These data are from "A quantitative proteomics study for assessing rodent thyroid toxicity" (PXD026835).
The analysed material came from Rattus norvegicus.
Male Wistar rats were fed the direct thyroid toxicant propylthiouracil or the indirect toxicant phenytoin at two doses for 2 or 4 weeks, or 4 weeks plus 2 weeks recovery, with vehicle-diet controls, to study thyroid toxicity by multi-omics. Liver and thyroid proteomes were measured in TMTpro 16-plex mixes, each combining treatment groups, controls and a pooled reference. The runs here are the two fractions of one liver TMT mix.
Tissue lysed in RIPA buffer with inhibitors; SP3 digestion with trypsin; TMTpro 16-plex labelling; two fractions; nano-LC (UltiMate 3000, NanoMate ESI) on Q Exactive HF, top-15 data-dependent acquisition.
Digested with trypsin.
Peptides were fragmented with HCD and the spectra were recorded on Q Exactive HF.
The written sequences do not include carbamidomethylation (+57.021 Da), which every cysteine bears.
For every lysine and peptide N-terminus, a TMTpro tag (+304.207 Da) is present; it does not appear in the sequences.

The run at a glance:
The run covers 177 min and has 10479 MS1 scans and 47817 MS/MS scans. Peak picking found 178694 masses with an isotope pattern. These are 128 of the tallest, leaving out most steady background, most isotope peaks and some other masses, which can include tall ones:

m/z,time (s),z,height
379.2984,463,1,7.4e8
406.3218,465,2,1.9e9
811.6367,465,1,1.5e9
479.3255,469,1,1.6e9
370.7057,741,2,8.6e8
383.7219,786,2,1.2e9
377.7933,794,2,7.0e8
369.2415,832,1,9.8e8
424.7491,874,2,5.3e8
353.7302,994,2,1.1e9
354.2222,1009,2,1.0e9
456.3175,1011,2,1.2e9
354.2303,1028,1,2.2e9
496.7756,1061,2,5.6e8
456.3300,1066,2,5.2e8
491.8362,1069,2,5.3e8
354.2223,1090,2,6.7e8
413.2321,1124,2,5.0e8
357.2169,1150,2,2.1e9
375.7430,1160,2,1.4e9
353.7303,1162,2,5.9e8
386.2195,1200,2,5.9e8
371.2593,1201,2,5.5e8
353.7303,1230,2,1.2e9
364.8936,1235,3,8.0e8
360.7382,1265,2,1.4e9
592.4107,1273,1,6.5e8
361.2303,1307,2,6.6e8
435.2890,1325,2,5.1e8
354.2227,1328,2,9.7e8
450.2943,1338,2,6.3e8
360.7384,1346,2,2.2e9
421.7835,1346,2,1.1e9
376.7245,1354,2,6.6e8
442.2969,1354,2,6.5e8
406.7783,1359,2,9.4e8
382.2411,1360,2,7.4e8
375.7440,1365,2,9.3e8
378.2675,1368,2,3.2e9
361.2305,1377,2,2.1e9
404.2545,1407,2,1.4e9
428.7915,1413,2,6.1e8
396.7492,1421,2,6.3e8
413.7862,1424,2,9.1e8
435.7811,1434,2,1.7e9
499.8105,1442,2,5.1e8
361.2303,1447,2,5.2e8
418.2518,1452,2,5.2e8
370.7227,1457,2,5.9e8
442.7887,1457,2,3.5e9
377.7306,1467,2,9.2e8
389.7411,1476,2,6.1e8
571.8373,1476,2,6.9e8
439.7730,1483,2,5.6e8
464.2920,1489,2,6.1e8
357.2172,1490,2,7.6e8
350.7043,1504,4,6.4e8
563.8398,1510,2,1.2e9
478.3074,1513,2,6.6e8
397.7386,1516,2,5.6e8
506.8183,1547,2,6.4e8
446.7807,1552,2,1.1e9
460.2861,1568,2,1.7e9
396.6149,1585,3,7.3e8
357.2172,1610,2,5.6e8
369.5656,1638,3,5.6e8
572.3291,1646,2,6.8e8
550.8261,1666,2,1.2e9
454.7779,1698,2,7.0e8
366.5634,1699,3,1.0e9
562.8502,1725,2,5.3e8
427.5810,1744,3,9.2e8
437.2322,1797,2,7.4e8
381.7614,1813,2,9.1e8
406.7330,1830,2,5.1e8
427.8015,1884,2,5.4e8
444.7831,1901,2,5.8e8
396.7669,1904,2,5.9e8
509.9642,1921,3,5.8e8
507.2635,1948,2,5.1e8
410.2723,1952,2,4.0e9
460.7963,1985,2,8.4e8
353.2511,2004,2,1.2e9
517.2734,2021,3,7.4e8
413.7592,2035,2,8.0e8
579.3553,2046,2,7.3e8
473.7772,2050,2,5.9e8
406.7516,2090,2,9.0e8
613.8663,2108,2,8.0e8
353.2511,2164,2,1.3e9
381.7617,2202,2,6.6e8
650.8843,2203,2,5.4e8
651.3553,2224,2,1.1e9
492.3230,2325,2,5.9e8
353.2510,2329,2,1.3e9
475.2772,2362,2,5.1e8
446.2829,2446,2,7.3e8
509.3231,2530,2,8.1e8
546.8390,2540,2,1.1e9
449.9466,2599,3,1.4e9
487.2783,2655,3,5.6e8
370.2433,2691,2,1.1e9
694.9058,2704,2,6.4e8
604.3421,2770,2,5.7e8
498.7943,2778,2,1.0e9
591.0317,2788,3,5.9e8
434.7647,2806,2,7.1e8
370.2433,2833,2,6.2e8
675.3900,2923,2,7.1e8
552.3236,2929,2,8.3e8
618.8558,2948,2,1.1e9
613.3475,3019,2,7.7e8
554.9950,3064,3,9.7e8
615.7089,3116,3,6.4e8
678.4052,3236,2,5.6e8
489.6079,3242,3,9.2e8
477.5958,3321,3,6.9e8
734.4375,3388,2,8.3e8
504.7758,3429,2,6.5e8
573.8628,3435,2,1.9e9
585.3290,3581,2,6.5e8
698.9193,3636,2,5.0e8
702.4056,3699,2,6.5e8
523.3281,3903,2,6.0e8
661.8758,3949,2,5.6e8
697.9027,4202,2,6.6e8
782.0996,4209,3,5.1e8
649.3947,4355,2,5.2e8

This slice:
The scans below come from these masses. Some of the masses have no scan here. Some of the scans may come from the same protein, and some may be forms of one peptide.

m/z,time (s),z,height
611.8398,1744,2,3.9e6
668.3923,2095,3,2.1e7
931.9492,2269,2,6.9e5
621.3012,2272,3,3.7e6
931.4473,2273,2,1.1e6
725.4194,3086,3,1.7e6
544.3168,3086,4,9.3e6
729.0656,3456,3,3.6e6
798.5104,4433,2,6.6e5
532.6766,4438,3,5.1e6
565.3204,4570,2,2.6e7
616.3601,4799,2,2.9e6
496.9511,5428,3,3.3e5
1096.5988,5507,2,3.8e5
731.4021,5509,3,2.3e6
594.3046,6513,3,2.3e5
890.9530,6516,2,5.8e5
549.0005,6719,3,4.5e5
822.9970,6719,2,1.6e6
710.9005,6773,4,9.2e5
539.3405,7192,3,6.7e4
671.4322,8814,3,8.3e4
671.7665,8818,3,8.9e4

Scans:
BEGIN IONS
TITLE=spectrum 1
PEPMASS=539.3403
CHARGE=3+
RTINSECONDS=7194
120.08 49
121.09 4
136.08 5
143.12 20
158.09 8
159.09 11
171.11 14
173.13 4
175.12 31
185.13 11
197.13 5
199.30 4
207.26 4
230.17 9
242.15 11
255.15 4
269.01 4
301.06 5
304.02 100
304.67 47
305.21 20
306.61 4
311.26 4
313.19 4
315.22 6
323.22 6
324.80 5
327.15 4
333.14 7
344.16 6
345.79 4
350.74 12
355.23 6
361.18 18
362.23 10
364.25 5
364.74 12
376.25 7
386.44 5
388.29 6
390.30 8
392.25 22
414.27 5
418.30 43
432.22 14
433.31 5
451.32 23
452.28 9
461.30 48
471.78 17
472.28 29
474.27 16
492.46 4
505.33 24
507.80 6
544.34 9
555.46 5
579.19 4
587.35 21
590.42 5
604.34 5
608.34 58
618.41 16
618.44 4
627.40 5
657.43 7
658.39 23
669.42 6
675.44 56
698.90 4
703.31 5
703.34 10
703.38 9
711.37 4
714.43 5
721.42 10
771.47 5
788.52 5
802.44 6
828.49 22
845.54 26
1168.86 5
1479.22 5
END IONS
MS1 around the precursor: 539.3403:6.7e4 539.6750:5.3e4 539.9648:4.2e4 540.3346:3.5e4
Best hit: SLLGIGLALLGER
Assignment confidence: 99%
Identified fragments: [(158.09, "y(1)-NH3"), (175.12, "y(1)"), (242.15, "GLA internal"), (305.21, "cleaved tag"), (344.16, "y(3)-NH3"), (355.23, "IGLA internal"), (361.18, "y(3)"), (364.25, "a(1)"), (392.25, "b(1)"), (474.27, "y(4)"), (505.33, "b(2)"), (587.35, "y(5)"), (590.42, "a(3)"), (618.41, "b(3)"), (657.43, "b(4)-H2O"), (658.39, "y(6)"), (675.44, "b(4)"), (771.47, "y(7)"), (788.52, "b(5)"), (828.49, "y(8)"), (845.54, "b(6)")]

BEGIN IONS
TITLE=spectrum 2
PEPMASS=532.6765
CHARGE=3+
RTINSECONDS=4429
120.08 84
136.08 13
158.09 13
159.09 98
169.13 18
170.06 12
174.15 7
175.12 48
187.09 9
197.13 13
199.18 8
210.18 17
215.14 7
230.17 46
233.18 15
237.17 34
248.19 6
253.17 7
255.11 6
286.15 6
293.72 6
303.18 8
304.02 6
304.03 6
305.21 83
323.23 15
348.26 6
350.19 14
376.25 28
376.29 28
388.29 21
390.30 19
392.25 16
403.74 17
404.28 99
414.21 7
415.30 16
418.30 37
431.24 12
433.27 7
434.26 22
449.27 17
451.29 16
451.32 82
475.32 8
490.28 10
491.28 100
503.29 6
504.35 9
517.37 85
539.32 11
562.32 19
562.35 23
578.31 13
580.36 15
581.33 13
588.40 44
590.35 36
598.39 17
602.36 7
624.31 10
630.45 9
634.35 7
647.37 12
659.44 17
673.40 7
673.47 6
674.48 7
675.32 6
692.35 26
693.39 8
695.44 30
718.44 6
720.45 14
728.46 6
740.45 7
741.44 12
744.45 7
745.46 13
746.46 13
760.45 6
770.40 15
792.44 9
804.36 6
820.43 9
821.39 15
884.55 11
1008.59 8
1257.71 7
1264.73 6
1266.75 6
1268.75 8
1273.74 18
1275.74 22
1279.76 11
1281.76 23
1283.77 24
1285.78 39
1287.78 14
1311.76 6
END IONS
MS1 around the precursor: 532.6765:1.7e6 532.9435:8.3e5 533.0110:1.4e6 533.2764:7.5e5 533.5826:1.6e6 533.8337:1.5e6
Best hit: VIIRDPFK
Assignment confidence: 98%
Identified fragments: [(120.08, "Imm-F"), (305.21, "cleaved tag"), (376.29, "a(1)"), (404.28, "b(1)"), (451.29, "b(5)++"), (451.32, "y(1)"), (517.37, "b(2)"), (598.39, "y(2)"), (630.45, "b(3)"), (695.44, "y(3)"), (884.55, "b(5)-NH3")]

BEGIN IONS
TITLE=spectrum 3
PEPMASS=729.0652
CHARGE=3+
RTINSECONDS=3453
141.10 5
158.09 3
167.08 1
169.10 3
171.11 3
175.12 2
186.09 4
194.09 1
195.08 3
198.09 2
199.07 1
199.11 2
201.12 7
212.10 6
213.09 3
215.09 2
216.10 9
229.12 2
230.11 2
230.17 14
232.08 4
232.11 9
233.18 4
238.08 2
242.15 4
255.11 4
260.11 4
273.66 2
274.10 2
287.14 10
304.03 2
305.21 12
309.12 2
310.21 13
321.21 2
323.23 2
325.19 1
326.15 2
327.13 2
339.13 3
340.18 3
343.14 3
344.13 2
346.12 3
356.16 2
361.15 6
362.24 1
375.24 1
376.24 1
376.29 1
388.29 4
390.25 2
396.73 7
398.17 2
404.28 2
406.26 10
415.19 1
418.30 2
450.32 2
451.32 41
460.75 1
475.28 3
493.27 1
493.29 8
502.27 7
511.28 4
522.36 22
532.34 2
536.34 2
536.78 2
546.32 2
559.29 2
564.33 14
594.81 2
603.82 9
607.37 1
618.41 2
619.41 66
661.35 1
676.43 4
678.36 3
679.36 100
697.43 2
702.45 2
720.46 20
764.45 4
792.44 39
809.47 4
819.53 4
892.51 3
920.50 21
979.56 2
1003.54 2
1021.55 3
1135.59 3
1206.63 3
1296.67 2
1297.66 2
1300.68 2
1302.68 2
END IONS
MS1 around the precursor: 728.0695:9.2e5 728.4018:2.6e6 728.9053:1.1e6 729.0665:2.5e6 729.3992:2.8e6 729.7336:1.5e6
Best hit: TSADLQTNACVTPAK
Assignment confidence: 99%
Identified fragments: [(141.10, "PA-CO internal"), (158.09, "NA-CO internal"), (169.10, "PA internal"), (171.11, "TP-CO internal"), (186.09, "NA internal"), (198.09, "TN-H2O internal"), (199.11, "TP internal"), (201.12, "VT internal"), (212.10, "QT-H2O internal"), (216.10, "TN internal"), (229.12, "DL internal"), (230.11, "QT internal"), (232.08, "AC internal"), (232.11, "CV-CO internal"), (242.15, "LQ internal"), (260.11, "CV internal"), (274.10, "SAD internal"), (287.14, "TNA internal"), (305.21, "cleaved tag"), (310.21, "y(3)++"), (343.14, "CVT-H2O internal"), (346.12, "NAC internal"), (361.15, "CVT internal"), (406.26, "b(1)"), (415.19, "QTNA internal"), (451.32, "y(1)"), (475.28, "b(2)-H2O"), (493.29, "b(2)"), (522.36, "y(2)"), (536.34, "a(3)"), (546.32, "b(3)-H2O"), (564.33, "b(3)"), (619.41, "y(3)"), (661.35, "b(4)-H2O"), (679.36, "b(4)"), (702.45, "y(4)-H2O"), (720.46, "y(4)"), (764.45, "a(5)"), (792.44, "b(5)"), (819.53, "y(5)"), (892.51, "a(6)"), (920.50, "b(6)"), (979.56, "y(6)"), (1003.54, "b(7)-H2O"), (1021.55, "b(7)"), (1135.59, "b(8)"), (1206.63, "b(9)")]

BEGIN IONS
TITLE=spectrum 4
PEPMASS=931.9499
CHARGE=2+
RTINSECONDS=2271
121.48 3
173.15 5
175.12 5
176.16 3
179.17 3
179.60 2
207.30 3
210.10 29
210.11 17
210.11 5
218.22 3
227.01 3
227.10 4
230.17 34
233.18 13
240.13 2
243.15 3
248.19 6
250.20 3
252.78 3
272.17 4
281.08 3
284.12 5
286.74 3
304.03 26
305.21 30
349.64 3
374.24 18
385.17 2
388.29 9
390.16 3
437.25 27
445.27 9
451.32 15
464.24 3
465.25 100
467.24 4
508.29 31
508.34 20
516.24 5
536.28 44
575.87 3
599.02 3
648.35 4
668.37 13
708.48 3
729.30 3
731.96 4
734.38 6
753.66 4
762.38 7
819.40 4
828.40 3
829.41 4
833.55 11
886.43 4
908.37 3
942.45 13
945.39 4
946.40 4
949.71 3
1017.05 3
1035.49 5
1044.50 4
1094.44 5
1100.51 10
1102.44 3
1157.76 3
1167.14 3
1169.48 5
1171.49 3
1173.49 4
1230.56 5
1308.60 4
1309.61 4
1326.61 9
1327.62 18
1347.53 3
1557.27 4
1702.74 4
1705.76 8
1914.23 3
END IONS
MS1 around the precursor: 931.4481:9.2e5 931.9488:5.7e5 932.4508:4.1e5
Best hit: CAPEGTGGCCGK at M+1
Assignment confidence: 99%
Identified fragments: [(227.10, "PE internal"), (284.12, "PEG internal"), (305.21, "cleaved tag"), (385.17, "PEGT internal"), (437.25, "a(1)"), (451.32, "y(1)"), (465.25, "b(1)"), (508.29, "a(2)"), (508.34, "y(2)"), (536.28, "b(2)"), (668.37, "y(3)"), (734.38, "a(4)"), (762.38, "b(4)"), (819.40, "b(5)"), (828.40, "y(4)"), (829.41, "y(4) isotope"), (942.45, "y(6)"), (1100.51, "y(8)"), (1308.60, "y(10)-H2O"), (1309.61, "y(10)-H2O isotope"), (1326.61, "y(10)"), (1327.62, "y(10) isotope")]

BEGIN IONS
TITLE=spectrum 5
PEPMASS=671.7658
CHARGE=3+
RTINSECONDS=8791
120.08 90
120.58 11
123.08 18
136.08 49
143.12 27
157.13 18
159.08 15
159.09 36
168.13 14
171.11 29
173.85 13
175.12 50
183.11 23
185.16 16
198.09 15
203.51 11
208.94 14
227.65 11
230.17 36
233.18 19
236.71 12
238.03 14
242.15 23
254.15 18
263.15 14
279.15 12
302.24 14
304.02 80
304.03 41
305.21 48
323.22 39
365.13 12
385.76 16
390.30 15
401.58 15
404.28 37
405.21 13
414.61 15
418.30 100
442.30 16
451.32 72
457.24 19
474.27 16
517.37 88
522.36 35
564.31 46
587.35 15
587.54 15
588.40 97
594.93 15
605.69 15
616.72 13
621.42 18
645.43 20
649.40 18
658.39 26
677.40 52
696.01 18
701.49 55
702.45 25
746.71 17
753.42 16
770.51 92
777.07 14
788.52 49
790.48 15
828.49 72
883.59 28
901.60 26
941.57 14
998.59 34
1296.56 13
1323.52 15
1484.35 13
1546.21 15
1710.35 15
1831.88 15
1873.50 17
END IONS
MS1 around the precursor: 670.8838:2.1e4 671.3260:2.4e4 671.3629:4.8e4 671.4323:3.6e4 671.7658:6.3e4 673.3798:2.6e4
Best hit: LVALSLLGIGLALLGER at M+1
Assignment confidence: 99%
Identified fragments: [(175.12, "y(1)"), (242.15, "GLA internal"), (305.21, "cleaved tag"), (390.30, "a(1)"), (418.30, "b(1)"), (457.24, "y(4)-NH3"), (474.27, "y(4)"), (517.37, "b(2)"), (587.35, "y(5)"), (588.40, "b(3)"), (658.39, "y(6)"), (701.49, "b(4)"), (770.51, "b(5)-H2O"), (788.52, "b(5)"), (828.49, "y(8)"), (883.59, "b(6)-H2O"), (901.60, "b(6)"), (941.57, "y(9)"), (998.59, "y(10)")]

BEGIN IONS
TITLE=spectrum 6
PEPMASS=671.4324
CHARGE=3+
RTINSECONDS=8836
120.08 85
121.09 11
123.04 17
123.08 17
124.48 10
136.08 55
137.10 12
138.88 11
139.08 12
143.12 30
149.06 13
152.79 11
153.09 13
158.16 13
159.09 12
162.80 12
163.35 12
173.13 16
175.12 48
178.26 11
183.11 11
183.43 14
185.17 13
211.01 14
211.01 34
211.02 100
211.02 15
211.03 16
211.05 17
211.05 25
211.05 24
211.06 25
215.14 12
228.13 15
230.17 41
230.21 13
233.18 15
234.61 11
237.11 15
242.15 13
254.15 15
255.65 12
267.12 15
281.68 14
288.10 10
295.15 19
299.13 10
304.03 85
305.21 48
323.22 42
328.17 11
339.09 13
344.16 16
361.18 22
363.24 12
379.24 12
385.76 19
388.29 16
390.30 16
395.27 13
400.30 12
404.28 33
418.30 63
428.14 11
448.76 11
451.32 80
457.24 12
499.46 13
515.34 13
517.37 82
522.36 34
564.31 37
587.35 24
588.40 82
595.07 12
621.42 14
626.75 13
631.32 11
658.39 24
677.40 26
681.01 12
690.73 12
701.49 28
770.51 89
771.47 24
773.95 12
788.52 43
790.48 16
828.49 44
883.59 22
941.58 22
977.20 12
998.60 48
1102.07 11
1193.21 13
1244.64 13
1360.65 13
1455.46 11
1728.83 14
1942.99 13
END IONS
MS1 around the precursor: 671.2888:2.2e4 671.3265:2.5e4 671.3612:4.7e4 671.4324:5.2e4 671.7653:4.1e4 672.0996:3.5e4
Against scan 1, this peptide measures about 396.28 Da heavier. The peaks in common include that scan's y(1), y(3), y(5), y(6), y(7) and y(8). Moved by the same mass: that scan's b(1) to 788.52 (b(5) here).
Best hit: LVALSLLGIGLALLGER
Assignment confidence: 99%
Identified fragments: [(175.12, "y(1)"), (228.13, "GIG internal"), (242.15, "GLA internal"), (305.21, "cleaved tag"), (344.16, "y(3)-NH3"), (361.18, "y(3)"), (390.30, "a(1)"), (418.30, "b(1)"), (457.24, "y(4)-NH3"), (517.37, "b(2)"), (587.35, "y(5)"), (588.40, "b(3)"), (658.39, "y(6)"), (701.49, "b(4)"), (770.51, "b(5)-H2O"), (771.47, "y(7)"), (788.52, "b(5)"), (828.49, "y(8)"), (883.59, "b(6)-H2O"), (941.58, "y(9)"), (998.60, "y(10)")]

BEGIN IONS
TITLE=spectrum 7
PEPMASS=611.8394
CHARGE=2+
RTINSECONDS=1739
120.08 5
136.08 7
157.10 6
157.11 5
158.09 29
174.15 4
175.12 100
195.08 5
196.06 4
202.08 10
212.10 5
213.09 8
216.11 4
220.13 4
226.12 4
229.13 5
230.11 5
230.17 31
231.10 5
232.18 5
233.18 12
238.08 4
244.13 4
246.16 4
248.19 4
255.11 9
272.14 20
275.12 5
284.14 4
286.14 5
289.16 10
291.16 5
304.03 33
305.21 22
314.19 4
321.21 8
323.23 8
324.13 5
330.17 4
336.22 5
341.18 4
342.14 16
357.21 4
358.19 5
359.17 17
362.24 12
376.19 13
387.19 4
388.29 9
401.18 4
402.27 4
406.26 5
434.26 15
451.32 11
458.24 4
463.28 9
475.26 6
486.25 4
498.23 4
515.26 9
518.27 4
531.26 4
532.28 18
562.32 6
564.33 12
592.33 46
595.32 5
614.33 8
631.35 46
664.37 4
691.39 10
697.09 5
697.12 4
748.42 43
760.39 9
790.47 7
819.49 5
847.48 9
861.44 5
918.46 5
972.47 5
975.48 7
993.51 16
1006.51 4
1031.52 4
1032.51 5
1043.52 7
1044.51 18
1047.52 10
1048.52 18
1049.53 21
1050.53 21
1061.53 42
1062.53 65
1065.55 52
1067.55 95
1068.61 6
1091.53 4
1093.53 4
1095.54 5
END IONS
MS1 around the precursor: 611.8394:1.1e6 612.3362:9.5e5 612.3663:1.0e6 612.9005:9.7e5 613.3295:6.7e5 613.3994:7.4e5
Best hit: GTEVGVSNR
Assignment confidence: 99%
Identified fragments: [(157.11, "y(1)-H2O"), (158.09, "y(1)-NH3"), (175.12, "y(1)"), (226.12, "GVS-H2O internal"), (229.13, "y(4)-H2O++"), (244.13, "GVS internal"), (272.14, "y(2)-NH3"), (286.14, "EVG internal"), (289.16, "y(2)"), (305.21, "cleaved tag"), (330.17, "TEV internal"), (358.19, "y(3)-H2O"), (359.17, "y(3)-NH3"), (362.24, "b(1)"), (376.19, "y(3)"), (387.19, "TEVG internal"), (458.24, "y(4)-NH3"), (463.28, "b(2)"), (475.26, "y(4)"), (515.26, "y(5)-NH3"), (532.28, "y(5)"), (564.33, "a(3)"), (592.33, "b(3)"), (614.33, "y(6)-NH3"), (631.35, "y(6)"), (691.39, "b(4)"), (748.42, "b(5)"), (760.39, "y(7)"), (819.49, "a(6)"), (847.48, "b(6)"), (861.44, "y(8)")]

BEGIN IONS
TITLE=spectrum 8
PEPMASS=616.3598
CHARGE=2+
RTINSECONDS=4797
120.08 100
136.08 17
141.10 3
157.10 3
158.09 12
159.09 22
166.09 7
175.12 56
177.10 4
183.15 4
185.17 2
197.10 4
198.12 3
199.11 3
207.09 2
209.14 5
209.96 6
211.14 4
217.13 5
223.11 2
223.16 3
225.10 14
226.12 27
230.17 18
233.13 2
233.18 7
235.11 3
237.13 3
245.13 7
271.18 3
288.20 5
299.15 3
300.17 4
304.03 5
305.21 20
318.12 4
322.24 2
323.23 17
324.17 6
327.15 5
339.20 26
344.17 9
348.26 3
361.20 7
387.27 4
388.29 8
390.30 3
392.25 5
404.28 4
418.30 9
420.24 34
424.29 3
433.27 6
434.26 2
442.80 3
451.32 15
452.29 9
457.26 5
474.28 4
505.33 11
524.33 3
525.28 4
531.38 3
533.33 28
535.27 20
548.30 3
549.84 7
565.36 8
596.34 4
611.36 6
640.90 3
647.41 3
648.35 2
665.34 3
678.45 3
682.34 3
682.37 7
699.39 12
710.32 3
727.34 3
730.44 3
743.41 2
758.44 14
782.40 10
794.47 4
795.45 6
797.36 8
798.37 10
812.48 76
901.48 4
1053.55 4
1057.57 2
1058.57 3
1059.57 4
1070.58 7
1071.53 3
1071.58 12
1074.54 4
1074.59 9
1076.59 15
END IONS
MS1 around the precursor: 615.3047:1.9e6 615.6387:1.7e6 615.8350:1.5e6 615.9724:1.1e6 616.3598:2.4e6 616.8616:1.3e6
Best hit: DLPQLWR
Assignment confidence: 98%
Identified fragments: [(158.09, "y(1)-NH3"), (159.09, "Imm-W"), (175.12, "y(1)"), (305.21, "cleaved tag"), (339.20, "LPQ internal"), (344.17, "y(2)-NH3"), (361.20, "y(2)"), (392.25, "a(1)"), (420.24, "b(1)"), (452.29, "LPQL internal"), (457.26, "y(3)-NH3"), (474.28, "y(3)"), (505.33, "a(2)"), (525.28, "PQLW internal"), (533.33, "b(2)"), (682.37, "y(5)-NH3"), (699.39, "y(5)"), (730.44, "a(4)"), (758.44, "b(4)"), (795.45, "y(6)-NH3"), (812.48, "y(6)")]
Likely also present: DDFDFGTMSHVIR, charge 3, m/z 615.30; its peaks: y(2) 288.20, y(3) 387.27, y(4) 524.33, b(2) 535.27, y(5) 611.36, b(3) 682.34, b(4) 797.36

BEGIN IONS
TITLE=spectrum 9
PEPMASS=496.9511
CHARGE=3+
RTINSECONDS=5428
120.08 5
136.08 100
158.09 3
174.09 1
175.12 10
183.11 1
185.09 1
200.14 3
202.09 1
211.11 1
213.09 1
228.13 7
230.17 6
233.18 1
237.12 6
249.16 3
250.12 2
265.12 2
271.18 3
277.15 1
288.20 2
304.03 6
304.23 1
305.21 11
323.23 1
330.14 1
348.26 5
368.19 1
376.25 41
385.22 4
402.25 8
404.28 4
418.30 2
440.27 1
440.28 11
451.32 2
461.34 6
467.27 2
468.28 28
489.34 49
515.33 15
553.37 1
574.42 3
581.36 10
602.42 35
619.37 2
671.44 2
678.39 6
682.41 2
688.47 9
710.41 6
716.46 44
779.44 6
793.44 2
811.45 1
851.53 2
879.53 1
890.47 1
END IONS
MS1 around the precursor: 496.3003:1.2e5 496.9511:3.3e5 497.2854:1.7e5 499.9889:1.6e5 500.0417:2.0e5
Best hit: YLETYLNLR
Assignment confidence: 99%
Identified fragments: [(136.08, "Imm-Y"), (158.09, "y(1)-NH3"), (175.12, "y(1)"), (200.14, "LN-CO internal"), (228.13, "LN internal"), (237.12, "TY-CO internal"), (249.16, "YL-CO internal"), (265.12, "TY internal"), (271.18, "y(2)-NH3"), (277.15, "YL internal"), (288.20, "y(2)"), (305.21, "cleaved tag"), (385.22, "y(3)-NH3"), (402.25, "y(3)"), (440.28, "a(1)"), (468.28, "b(1)"), (515.33, "y(4)"), (553.37, "a(2)"), (581.36, "b(2)"), (678.39, "y(5)"), (682.41, "a(3)"), (710.41, "b(3)"), (779.44, "y(6)"), (793.44, "b(4)-H2O"), (811.45, "b(4)"), (890.47, "y(7)-H2O")]

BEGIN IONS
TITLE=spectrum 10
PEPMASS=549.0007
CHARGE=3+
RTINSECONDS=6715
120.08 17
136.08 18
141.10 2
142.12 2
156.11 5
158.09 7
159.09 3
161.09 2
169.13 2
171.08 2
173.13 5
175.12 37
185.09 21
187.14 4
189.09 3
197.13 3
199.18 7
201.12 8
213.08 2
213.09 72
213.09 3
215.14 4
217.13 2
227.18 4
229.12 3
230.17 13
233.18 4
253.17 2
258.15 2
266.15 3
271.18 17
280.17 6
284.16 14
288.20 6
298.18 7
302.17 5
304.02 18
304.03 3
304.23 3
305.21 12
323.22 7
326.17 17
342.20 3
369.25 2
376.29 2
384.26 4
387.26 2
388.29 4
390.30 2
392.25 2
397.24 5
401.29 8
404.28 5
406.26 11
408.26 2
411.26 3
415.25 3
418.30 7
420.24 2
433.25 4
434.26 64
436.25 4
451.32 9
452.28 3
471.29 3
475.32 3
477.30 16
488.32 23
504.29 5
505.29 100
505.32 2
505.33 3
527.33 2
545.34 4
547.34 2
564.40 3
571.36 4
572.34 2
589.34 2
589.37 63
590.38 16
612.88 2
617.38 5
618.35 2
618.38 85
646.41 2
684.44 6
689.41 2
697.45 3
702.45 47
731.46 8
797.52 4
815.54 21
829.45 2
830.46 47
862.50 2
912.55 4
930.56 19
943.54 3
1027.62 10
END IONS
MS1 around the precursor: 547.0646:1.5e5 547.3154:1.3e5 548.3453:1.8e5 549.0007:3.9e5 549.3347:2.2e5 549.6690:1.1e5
Best hit: EALPDILTSIIR
Assignment confidence: 99%
Identified fragments: [(158.09, "y(1)-NH3"), (161.09, "TS-CO internal"), (171.08, "TS-H2O internal"), (173.13, "SI-CO internal"), (175.12, "y(1)"), (185.09, "PD-CO internal"), (187.14, "LT-CO internal"), (189.09, "TS internal"), (197.13, "LT-H2O internal"), (199.18, "IL-CO internal"), (201.12, "SI internal"), (213.09, "PD internal"), (215.14, "LT internal"), (227.18, "IL internal"), (229.12, "DI internal"), (271.18, "y(2)-NH3"), (284.16, "LTS-H2O internal"), (288.20, "y(2)"), (302.17, "LTS internal"), (305.21, "cleaved tag"), (326.17, "LPD internal"), (342.20, "DIL internal"), (384.26, "y(3)-NH3"), (401.29, "y(3)"), (406.26, "a(1)"), (415.25, "ILTS internal"), (434.26, "b(1)"), (471.29, "y(4)-NH3"), (477.30, "a(2)"), (488.32, "y(4)"), (505.29, "b(2)"), (571.36, "y(5)-H2O"), (572.34, "y(5)-NH3"), (589.37, "y(5)"), (590.38, "a(3)"), (618.38, "b(3)"), (684.44, "y(6)-H2O"), (702.45, "y(6)"), (797.52, "y(7)-H2O"), (815.54, "y(7)"), (830.46, "b(5)"), (912.55, "y(8)-H2O"), (930.56, "y(8)"), (943.54, "b(6)"), (1027.62, "y(9)")]

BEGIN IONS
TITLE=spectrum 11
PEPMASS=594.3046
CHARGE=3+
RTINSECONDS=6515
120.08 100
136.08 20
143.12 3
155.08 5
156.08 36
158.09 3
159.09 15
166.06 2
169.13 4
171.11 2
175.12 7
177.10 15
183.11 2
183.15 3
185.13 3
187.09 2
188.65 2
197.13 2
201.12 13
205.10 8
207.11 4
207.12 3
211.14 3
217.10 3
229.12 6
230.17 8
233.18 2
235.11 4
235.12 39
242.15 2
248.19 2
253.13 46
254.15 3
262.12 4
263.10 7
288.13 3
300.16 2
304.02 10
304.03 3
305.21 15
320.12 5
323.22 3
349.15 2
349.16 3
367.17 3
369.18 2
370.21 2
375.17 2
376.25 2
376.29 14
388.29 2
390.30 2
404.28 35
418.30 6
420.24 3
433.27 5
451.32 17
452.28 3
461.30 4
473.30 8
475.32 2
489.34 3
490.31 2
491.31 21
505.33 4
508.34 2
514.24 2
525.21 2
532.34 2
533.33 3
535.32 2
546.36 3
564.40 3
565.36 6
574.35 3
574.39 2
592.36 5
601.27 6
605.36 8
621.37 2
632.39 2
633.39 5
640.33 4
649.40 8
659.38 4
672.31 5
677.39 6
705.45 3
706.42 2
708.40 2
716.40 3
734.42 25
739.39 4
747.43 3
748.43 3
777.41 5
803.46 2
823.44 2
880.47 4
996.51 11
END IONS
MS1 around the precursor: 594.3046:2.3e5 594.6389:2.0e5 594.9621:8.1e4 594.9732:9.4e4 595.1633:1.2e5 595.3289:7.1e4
Best hit: VSWGFDLASFNPH
Assignment confidence: 99%
Identified fragments: [(120.08, "Imm-F"), (156.08, "y(1)"), (159.09, "Imm-W"), (177.10, "GF-CO internal"), (185.13, "LA internal"), (201.12, "DL-CO internal"), (205.10, "GF internal"), (207.11, "SF-CO internal"), (217.10, "SF-H2O internal"), (229.12, "DL internal"), (235.11, "SF internal"), (235.12, "y(2)-H2O"), (253.13, "y(2)"), (262.12, "FN internal"), (263.10, "FD internal"), (300.16, "DLA internal"), (305.21, "cleaved tag"), (320.12, "GFD internal"), (349.15, "SFN internal"), (349.16, "y(3)-H2O"), (367.17, "y(3)"), (376.29, "a(1)"), (404.28, "b(1)"), (473.30, "b(2)-H2O"), (491.31, "b(2)"), (514.24, "y(4)"), (601.27, "y(5)"), (649.40, "a(3)"), (659.38, "b(3)-H2O"), (672.31, "y(6)"), (677.39, "b(3)"), (706.42, "a(4)"), (716.40, "b(4)-H2O"), (734.42, "b(4)"), (996.51, "b(6)")]

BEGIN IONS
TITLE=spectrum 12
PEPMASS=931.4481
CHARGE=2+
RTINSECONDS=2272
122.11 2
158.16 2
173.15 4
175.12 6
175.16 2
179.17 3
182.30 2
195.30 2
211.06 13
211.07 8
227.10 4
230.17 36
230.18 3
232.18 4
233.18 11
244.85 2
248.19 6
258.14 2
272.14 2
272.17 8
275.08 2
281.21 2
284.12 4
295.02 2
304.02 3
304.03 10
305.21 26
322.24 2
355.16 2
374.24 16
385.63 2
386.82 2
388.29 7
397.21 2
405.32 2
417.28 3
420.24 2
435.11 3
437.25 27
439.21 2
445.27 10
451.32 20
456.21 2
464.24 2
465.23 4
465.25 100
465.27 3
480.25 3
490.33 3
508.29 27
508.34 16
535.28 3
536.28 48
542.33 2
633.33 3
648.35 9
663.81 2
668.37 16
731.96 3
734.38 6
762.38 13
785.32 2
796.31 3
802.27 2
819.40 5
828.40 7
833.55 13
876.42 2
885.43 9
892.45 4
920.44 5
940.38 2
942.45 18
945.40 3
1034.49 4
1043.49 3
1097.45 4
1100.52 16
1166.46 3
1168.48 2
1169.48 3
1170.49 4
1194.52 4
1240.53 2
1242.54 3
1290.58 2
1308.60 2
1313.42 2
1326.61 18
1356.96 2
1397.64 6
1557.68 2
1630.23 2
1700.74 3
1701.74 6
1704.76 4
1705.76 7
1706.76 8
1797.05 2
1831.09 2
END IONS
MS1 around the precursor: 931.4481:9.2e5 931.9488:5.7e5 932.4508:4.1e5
Best hit: CAPEGTGGCCGK
Assignment confidence: 99%
Identified fragments: [(227.10, "PE internal"), (275.08, "GGC internal"), (284.12, "PEG internal"), (305.21, "cleaved tag"), (355.16, "APEG internal"), (435.11, "GGCC internal"), (437.25, "a(1)"), (451.32, "y(1)"), (465.25, "b(1)"), (490.33, "y(2)-H2O"), (508.29, "a(2)"), (508.34, "y(2)"), (536.28, "b(2)"), (633.33, "b(3)"), (663.81, "y(10)++"), (668.37, "y(3)"), (734.38, "a(4)"), (762.38, "b(4)"), (819.40, "b(5)"), (828.40, "y(4)"), (885.43, "y(5)"), (892.45, "a(6)"), (920.44, "b(6)"), (942.45, "y(6)"), (1034.49, "b(8)"), (1043.49, "y(7)"), (1100.52, "y(8)"), (1194.52, "b(9)"), (1308.60, "y(10)-H2O"), (1326.61, "y(10)"), (1397.64, "y(11)")]

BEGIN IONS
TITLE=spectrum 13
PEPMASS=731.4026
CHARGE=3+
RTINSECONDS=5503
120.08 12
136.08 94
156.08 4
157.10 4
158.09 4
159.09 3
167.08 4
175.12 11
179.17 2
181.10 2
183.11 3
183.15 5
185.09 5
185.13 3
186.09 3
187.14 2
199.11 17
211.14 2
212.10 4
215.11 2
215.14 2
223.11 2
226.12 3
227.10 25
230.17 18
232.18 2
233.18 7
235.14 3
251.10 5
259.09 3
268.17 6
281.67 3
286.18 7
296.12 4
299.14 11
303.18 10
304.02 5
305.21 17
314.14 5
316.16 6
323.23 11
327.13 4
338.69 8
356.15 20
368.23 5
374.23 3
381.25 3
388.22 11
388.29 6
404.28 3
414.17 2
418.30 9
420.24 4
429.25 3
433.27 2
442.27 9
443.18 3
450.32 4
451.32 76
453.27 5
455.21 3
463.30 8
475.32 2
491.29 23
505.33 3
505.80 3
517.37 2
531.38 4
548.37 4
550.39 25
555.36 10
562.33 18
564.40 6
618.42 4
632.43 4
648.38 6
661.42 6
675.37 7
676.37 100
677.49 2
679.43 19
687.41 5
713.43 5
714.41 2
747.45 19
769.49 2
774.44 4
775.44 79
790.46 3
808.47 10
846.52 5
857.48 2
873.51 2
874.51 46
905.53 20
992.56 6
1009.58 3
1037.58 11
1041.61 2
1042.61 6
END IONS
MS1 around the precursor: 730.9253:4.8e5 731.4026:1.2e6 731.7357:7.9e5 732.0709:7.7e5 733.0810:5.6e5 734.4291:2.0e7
Best hit: WANVVYYSPEEVK
Assignment confidence: 99%
Identified fragments: [(136.08, "Imm-Y"), (157.10, "SP-CO internal"), (158.09, "AN-CO internal"), (159.09, "Imm-W"), (167.08, "SP-H2O internal"), (185.09, "SP internal"), (186.09, "AN internal"), (199.11, "PE-CO internal"), (223.11, "YS-CO internal"), (227.10, "PE internal"), (251.10, "YS internal"), (259.09, "EE internal"), (296.12, "SPE-H2O internal"), (299.14, "YY-CO internal"), (305.21, "cleaved tag"), (314.14, "SPE internal"), (327.13, "YY internal"), (356.15, "PEE internal"), (414.17, "YYS internal"), (443.18, "SPEE internal"), (451.32, "y(1)"), (453.27, "y(5)++"), (455.21, "PEEV internal"), (463.30, "a(1)"), (491.29, "b(1)"), (550.39, "y(2)"), (562.33, "b(2)"), (648.38, "a(3)"), (661.42, "y(3)-H2O"), (676.37, "b(3)"), (679.43, "y(3)"), (747.45, "a(4)"), (775.44, "b(4)"), (790.46, "y(4)-H2O"), (808.47, "y(4)"), (846.52, "a(5)"), (857.48, "b(5)-NH3"), (874.51, "b(5)"), (905.53, "y(5)"), (992.56, "y(6)"), (1009.58, "a(6)"), (1037.58, "b(6)")]

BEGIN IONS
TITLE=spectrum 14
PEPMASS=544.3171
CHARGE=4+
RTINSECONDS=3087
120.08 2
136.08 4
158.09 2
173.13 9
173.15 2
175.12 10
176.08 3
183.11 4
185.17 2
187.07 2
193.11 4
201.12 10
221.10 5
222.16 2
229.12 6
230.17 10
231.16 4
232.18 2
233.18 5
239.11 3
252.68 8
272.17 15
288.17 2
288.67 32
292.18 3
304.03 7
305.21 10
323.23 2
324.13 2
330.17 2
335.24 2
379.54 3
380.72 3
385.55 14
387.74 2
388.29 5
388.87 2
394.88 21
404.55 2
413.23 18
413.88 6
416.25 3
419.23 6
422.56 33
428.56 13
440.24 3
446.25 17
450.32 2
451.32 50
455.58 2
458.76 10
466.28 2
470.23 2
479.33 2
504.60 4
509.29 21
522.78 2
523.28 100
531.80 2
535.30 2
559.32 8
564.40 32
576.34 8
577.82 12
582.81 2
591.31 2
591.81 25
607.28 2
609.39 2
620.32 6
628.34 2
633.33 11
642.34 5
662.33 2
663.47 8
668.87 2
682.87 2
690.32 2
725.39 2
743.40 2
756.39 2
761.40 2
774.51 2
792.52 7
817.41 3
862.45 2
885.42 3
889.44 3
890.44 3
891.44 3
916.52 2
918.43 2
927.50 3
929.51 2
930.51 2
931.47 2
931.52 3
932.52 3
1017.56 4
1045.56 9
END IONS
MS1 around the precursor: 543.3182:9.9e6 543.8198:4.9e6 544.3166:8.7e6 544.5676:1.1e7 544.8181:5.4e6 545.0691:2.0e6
Best hit: RDPSVGEHTVEVLK
Assignment confidence: 99%
Identified fragments: [(173.13, "TV-CO internal"), (183.11, "TV-H2O internal"), (187.07, "GE internal"), (201.12, "TV internal"), (221.10, "HT-H2O internal"), (229.12, "VE internal"), (231.16, "b(1)++"), (239.11, "HT internal"), (288.67, "b(2)++"), (305.21, "cleaved tag"), (324.13, "GEH internal"), (330.17, "TVE internal"), (380.72, "b(4)++"), (394.88, "b(8)+++"), (428.56, "b(9)+++"), (451.32, "y(1)"), (458.76, "b(6)++"), (470.23, "PSVGE internal"), (504.60, "b(11)+++"), (523.28, "b(7)++"), (559.32, "b(2)-NH3"), (564.40, "y(2)"), (576.34, "b(2)"), (582.81, "b(8)-H2O++"), (591.81, "b(8)++"), (607.28, "PSVGEH internal"), (633.33, "b(9)-H2O++"), (642.34, "b(9)++"), (663.47, "y(3)"), (682.87, "b(10)-H2O++"), (743.40, "b(4)-NH3"), (756.39, "b(11)++"), (774.51, "y(4)-H2O"), (792.52, "y(4)"), (916.52, "b(6)"), (1017.56, "a(7)"), (1045.56, "b(7)")]

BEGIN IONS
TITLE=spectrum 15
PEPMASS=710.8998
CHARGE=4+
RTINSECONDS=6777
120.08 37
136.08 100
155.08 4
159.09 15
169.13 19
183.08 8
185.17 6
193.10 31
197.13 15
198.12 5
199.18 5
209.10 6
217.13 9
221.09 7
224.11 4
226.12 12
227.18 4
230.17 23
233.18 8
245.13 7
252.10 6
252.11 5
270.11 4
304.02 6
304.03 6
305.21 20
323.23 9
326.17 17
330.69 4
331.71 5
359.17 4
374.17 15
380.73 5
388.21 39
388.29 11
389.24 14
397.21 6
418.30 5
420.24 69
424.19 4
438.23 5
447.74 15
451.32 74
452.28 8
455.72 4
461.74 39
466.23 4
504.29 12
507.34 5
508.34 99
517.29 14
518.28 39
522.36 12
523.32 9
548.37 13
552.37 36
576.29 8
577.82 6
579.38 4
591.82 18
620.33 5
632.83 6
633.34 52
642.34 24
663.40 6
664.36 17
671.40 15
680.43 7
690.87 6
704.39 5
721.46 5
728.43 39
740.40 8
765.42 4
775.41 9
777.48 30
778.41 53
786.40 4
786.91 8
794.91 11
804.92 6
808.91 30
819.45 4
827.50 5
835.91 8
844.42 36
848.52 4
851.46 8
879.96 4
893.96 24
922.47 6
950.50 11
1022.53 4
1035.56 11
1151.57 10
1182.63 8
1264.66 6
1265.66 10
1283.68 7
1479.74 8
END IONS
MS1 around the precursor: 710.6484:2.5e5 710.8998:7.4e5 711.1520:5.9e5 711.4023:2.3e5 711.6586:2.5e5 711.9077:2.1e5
Best hit: FAHDFLFTPVEASLLAPQTK
Assignment confidence: 99%
Identified fragments: [(120.08, "Imm-F"), (305.21, "cleaved tag"), (326.17, "PVE internal"), (330.69, "b(3)++"), (331.71, "y(3)-H2O++"), (380.73, "y(4)-NH3++"), (388.21, "b(4)++"), (389.24, "y(4)++"), (397.21, "PVEA internal"), (451.32, "y(1)"), (452.28, "b(1)"), (461.74, "b(5)++"), (518.28, "b(6)++"), (523.32, "b(2)"), (552.37, "y(2)"), (591.82, "b(7)++"), (633.34, "b(8)-H2O++"), (642.34, "b(8)++"), (663.40, "y(3)-NH3"), (680.43, "y(3)"), (690.87, "b(9)++"), (740.40, "b(10)++"), (775.41, "b(4)"), (777.48, "y(4)"), (804.92, "b(11)++"), (848.52, "y(5)"), (922.47, "b(5)"), (1035.56, "b(6)"), (1182.63, "b(7)"), (1265.66, "b(8)-H2O"), (1283.68, "b(8)")]

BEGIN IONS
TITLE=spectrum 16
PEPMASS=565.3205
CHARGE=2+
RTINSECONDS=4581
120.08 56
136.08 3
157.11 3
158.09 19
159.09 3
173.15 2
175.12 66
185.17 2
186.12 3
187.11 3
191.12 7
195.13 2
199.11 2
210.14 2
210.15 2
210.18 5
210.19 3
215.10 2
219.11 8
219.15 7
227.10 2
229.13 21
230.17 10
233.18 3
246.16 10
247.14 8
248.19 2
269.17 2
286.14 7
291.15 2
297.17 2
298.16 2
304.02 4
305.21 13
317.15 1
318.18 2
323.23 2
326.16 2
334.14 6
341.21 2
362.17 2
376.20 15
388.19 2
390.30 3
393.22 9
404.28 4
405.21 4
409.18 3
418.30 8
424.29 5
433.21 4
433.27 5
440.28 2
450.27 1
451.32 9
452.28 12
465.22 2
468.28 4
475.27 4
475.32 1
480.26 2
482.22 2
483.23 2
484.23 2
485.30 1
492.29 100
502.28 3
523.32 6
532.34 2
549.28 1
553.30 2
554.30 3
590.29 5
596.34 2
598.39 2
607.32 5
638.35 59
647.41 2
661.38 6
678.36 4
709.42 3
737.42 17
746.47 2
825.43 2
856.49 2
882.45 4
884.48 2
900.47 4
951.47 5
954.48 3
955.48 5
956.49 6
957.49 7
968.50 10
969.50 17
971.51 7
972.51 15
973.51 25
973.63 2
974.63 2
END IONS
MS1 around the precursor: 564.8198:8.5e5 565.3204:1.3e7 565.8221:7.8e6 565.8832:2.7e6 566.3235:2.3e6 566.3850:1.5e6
Best hit: FADVFAR
Assignment confidence: 99%
Identified fragments: [(120.08, "Imm-F"), (157.11, "y(1)-H2O"), (158.09, "y(1)-NH3"), (175.12, "y(1)"), (187.11, "DV-CO internal"), (191.12, "FA-CO internal"), (215.10, "DV internal"), (219.11, "FA internal"), (219.15, "VF-CO internal"), (229.13, "y(2)-NH3"), (246.16, "y(2)"), (247.14, "VF internal"), (286.14, "ADV internal"), (305.21, "cleaved tag"), (318.18, "VFA internal"), (362.17, "DVF internal"), (376.20, "y(3)-NH3"), (393.22, "y(3)"), (424.29, "a(1)"), (433.21, "ADVF internal"), (452.28, "b(1)"), (475.27, "y(4)-NH3"), (492.29, "y(4)"), (523.32, "b(2)"), (590.29, "y(5)-NH3"), (607.32, "y(5)"), (638.35, "b(3)"), (678.36, "y(6)"), (709.42, "a(4)"), (737.42, "b(4)"), (856.49, "a(5)"), (884.48, "b(5)")]

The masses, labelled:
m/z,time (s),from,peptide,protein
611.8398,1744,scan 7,GTEVGVSNR,Slc26a1
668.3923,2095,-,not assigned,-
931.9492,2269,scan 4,CAPEGTGGCCGK at M+1,As3mt
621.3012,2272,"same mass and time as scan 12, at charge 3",CAPEGTGGCCGK,As3mt
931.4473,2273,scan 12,CAPEGTGGCCGK,As3mt
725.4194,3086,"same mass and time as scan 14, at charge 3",RDPSVGEHTVEVLK,Amacr
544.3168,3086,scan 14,RDPSVGEHTVEVLK,Amacr
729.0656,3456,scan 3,TSADLQTNACVTPAK,As3mt
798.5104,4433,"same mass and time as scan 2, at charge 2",VIIRDPFK,As3mt
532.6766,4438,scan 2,VIIRDPFK,As3mt
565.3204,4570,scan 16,FADVFAR,Amacr
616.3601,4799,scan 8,DLPQLWR,Slc26a1
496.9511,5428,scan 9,YLETYLNLR,Pon2
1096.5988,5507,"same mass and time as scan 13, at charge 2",WANVVYYSPEEVK,Pon2
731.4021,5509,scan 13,WANVVYYSPEEVK,Pon2
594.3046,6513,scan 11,VSWGFDLASFNPH,Pon2
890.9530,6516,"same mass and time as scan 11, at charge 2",VSWGFDLASFNPH,Pon2
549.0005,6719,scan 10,EALPDILTSIIR,Lonp2
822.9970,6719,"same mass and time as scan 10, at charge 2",EALPDILTSIIR,Lonp2
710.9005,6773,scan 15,FAHDFLFTPVEASLLAPQTK,As3mt
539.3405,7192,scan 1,SLLGIGLALLGER,Pon2
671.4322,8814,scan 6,LVALSLLGIGLALLGER,Pon2
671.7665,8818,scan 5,LVALSLLGIGLALLGER at M+1,Pon2

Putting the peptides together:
- Scans 1, 5, 6, 9, 11 and 13: 5 peptides of Serum paraoxonase/arylesterase 2 (Pon2, Q6AXM8). These scans cover residues 4-20, 102-114 and 192-213 of its 354 residues.
- Scans 2, 3, 4, 12 and 15: 4 peptides of Arsenite methyltransferase (As3mt, Q8VHT6). These scans cover residues 23-37, 315-342 and 354-365 of its 369 residues.
- Scans 7 and 8: 2 peptides of Sulfate anion transporter 1 (Slc26a1, P45380). These scans cover residues 463-469 and 580-588 of its 703 residues.
- Scans 14 and 16: 2 peptides of Alpha-methylacyl-CoA racemase (Amacr, P70473). These scans cover residues 271-277 and 342-355 of its 382 residues.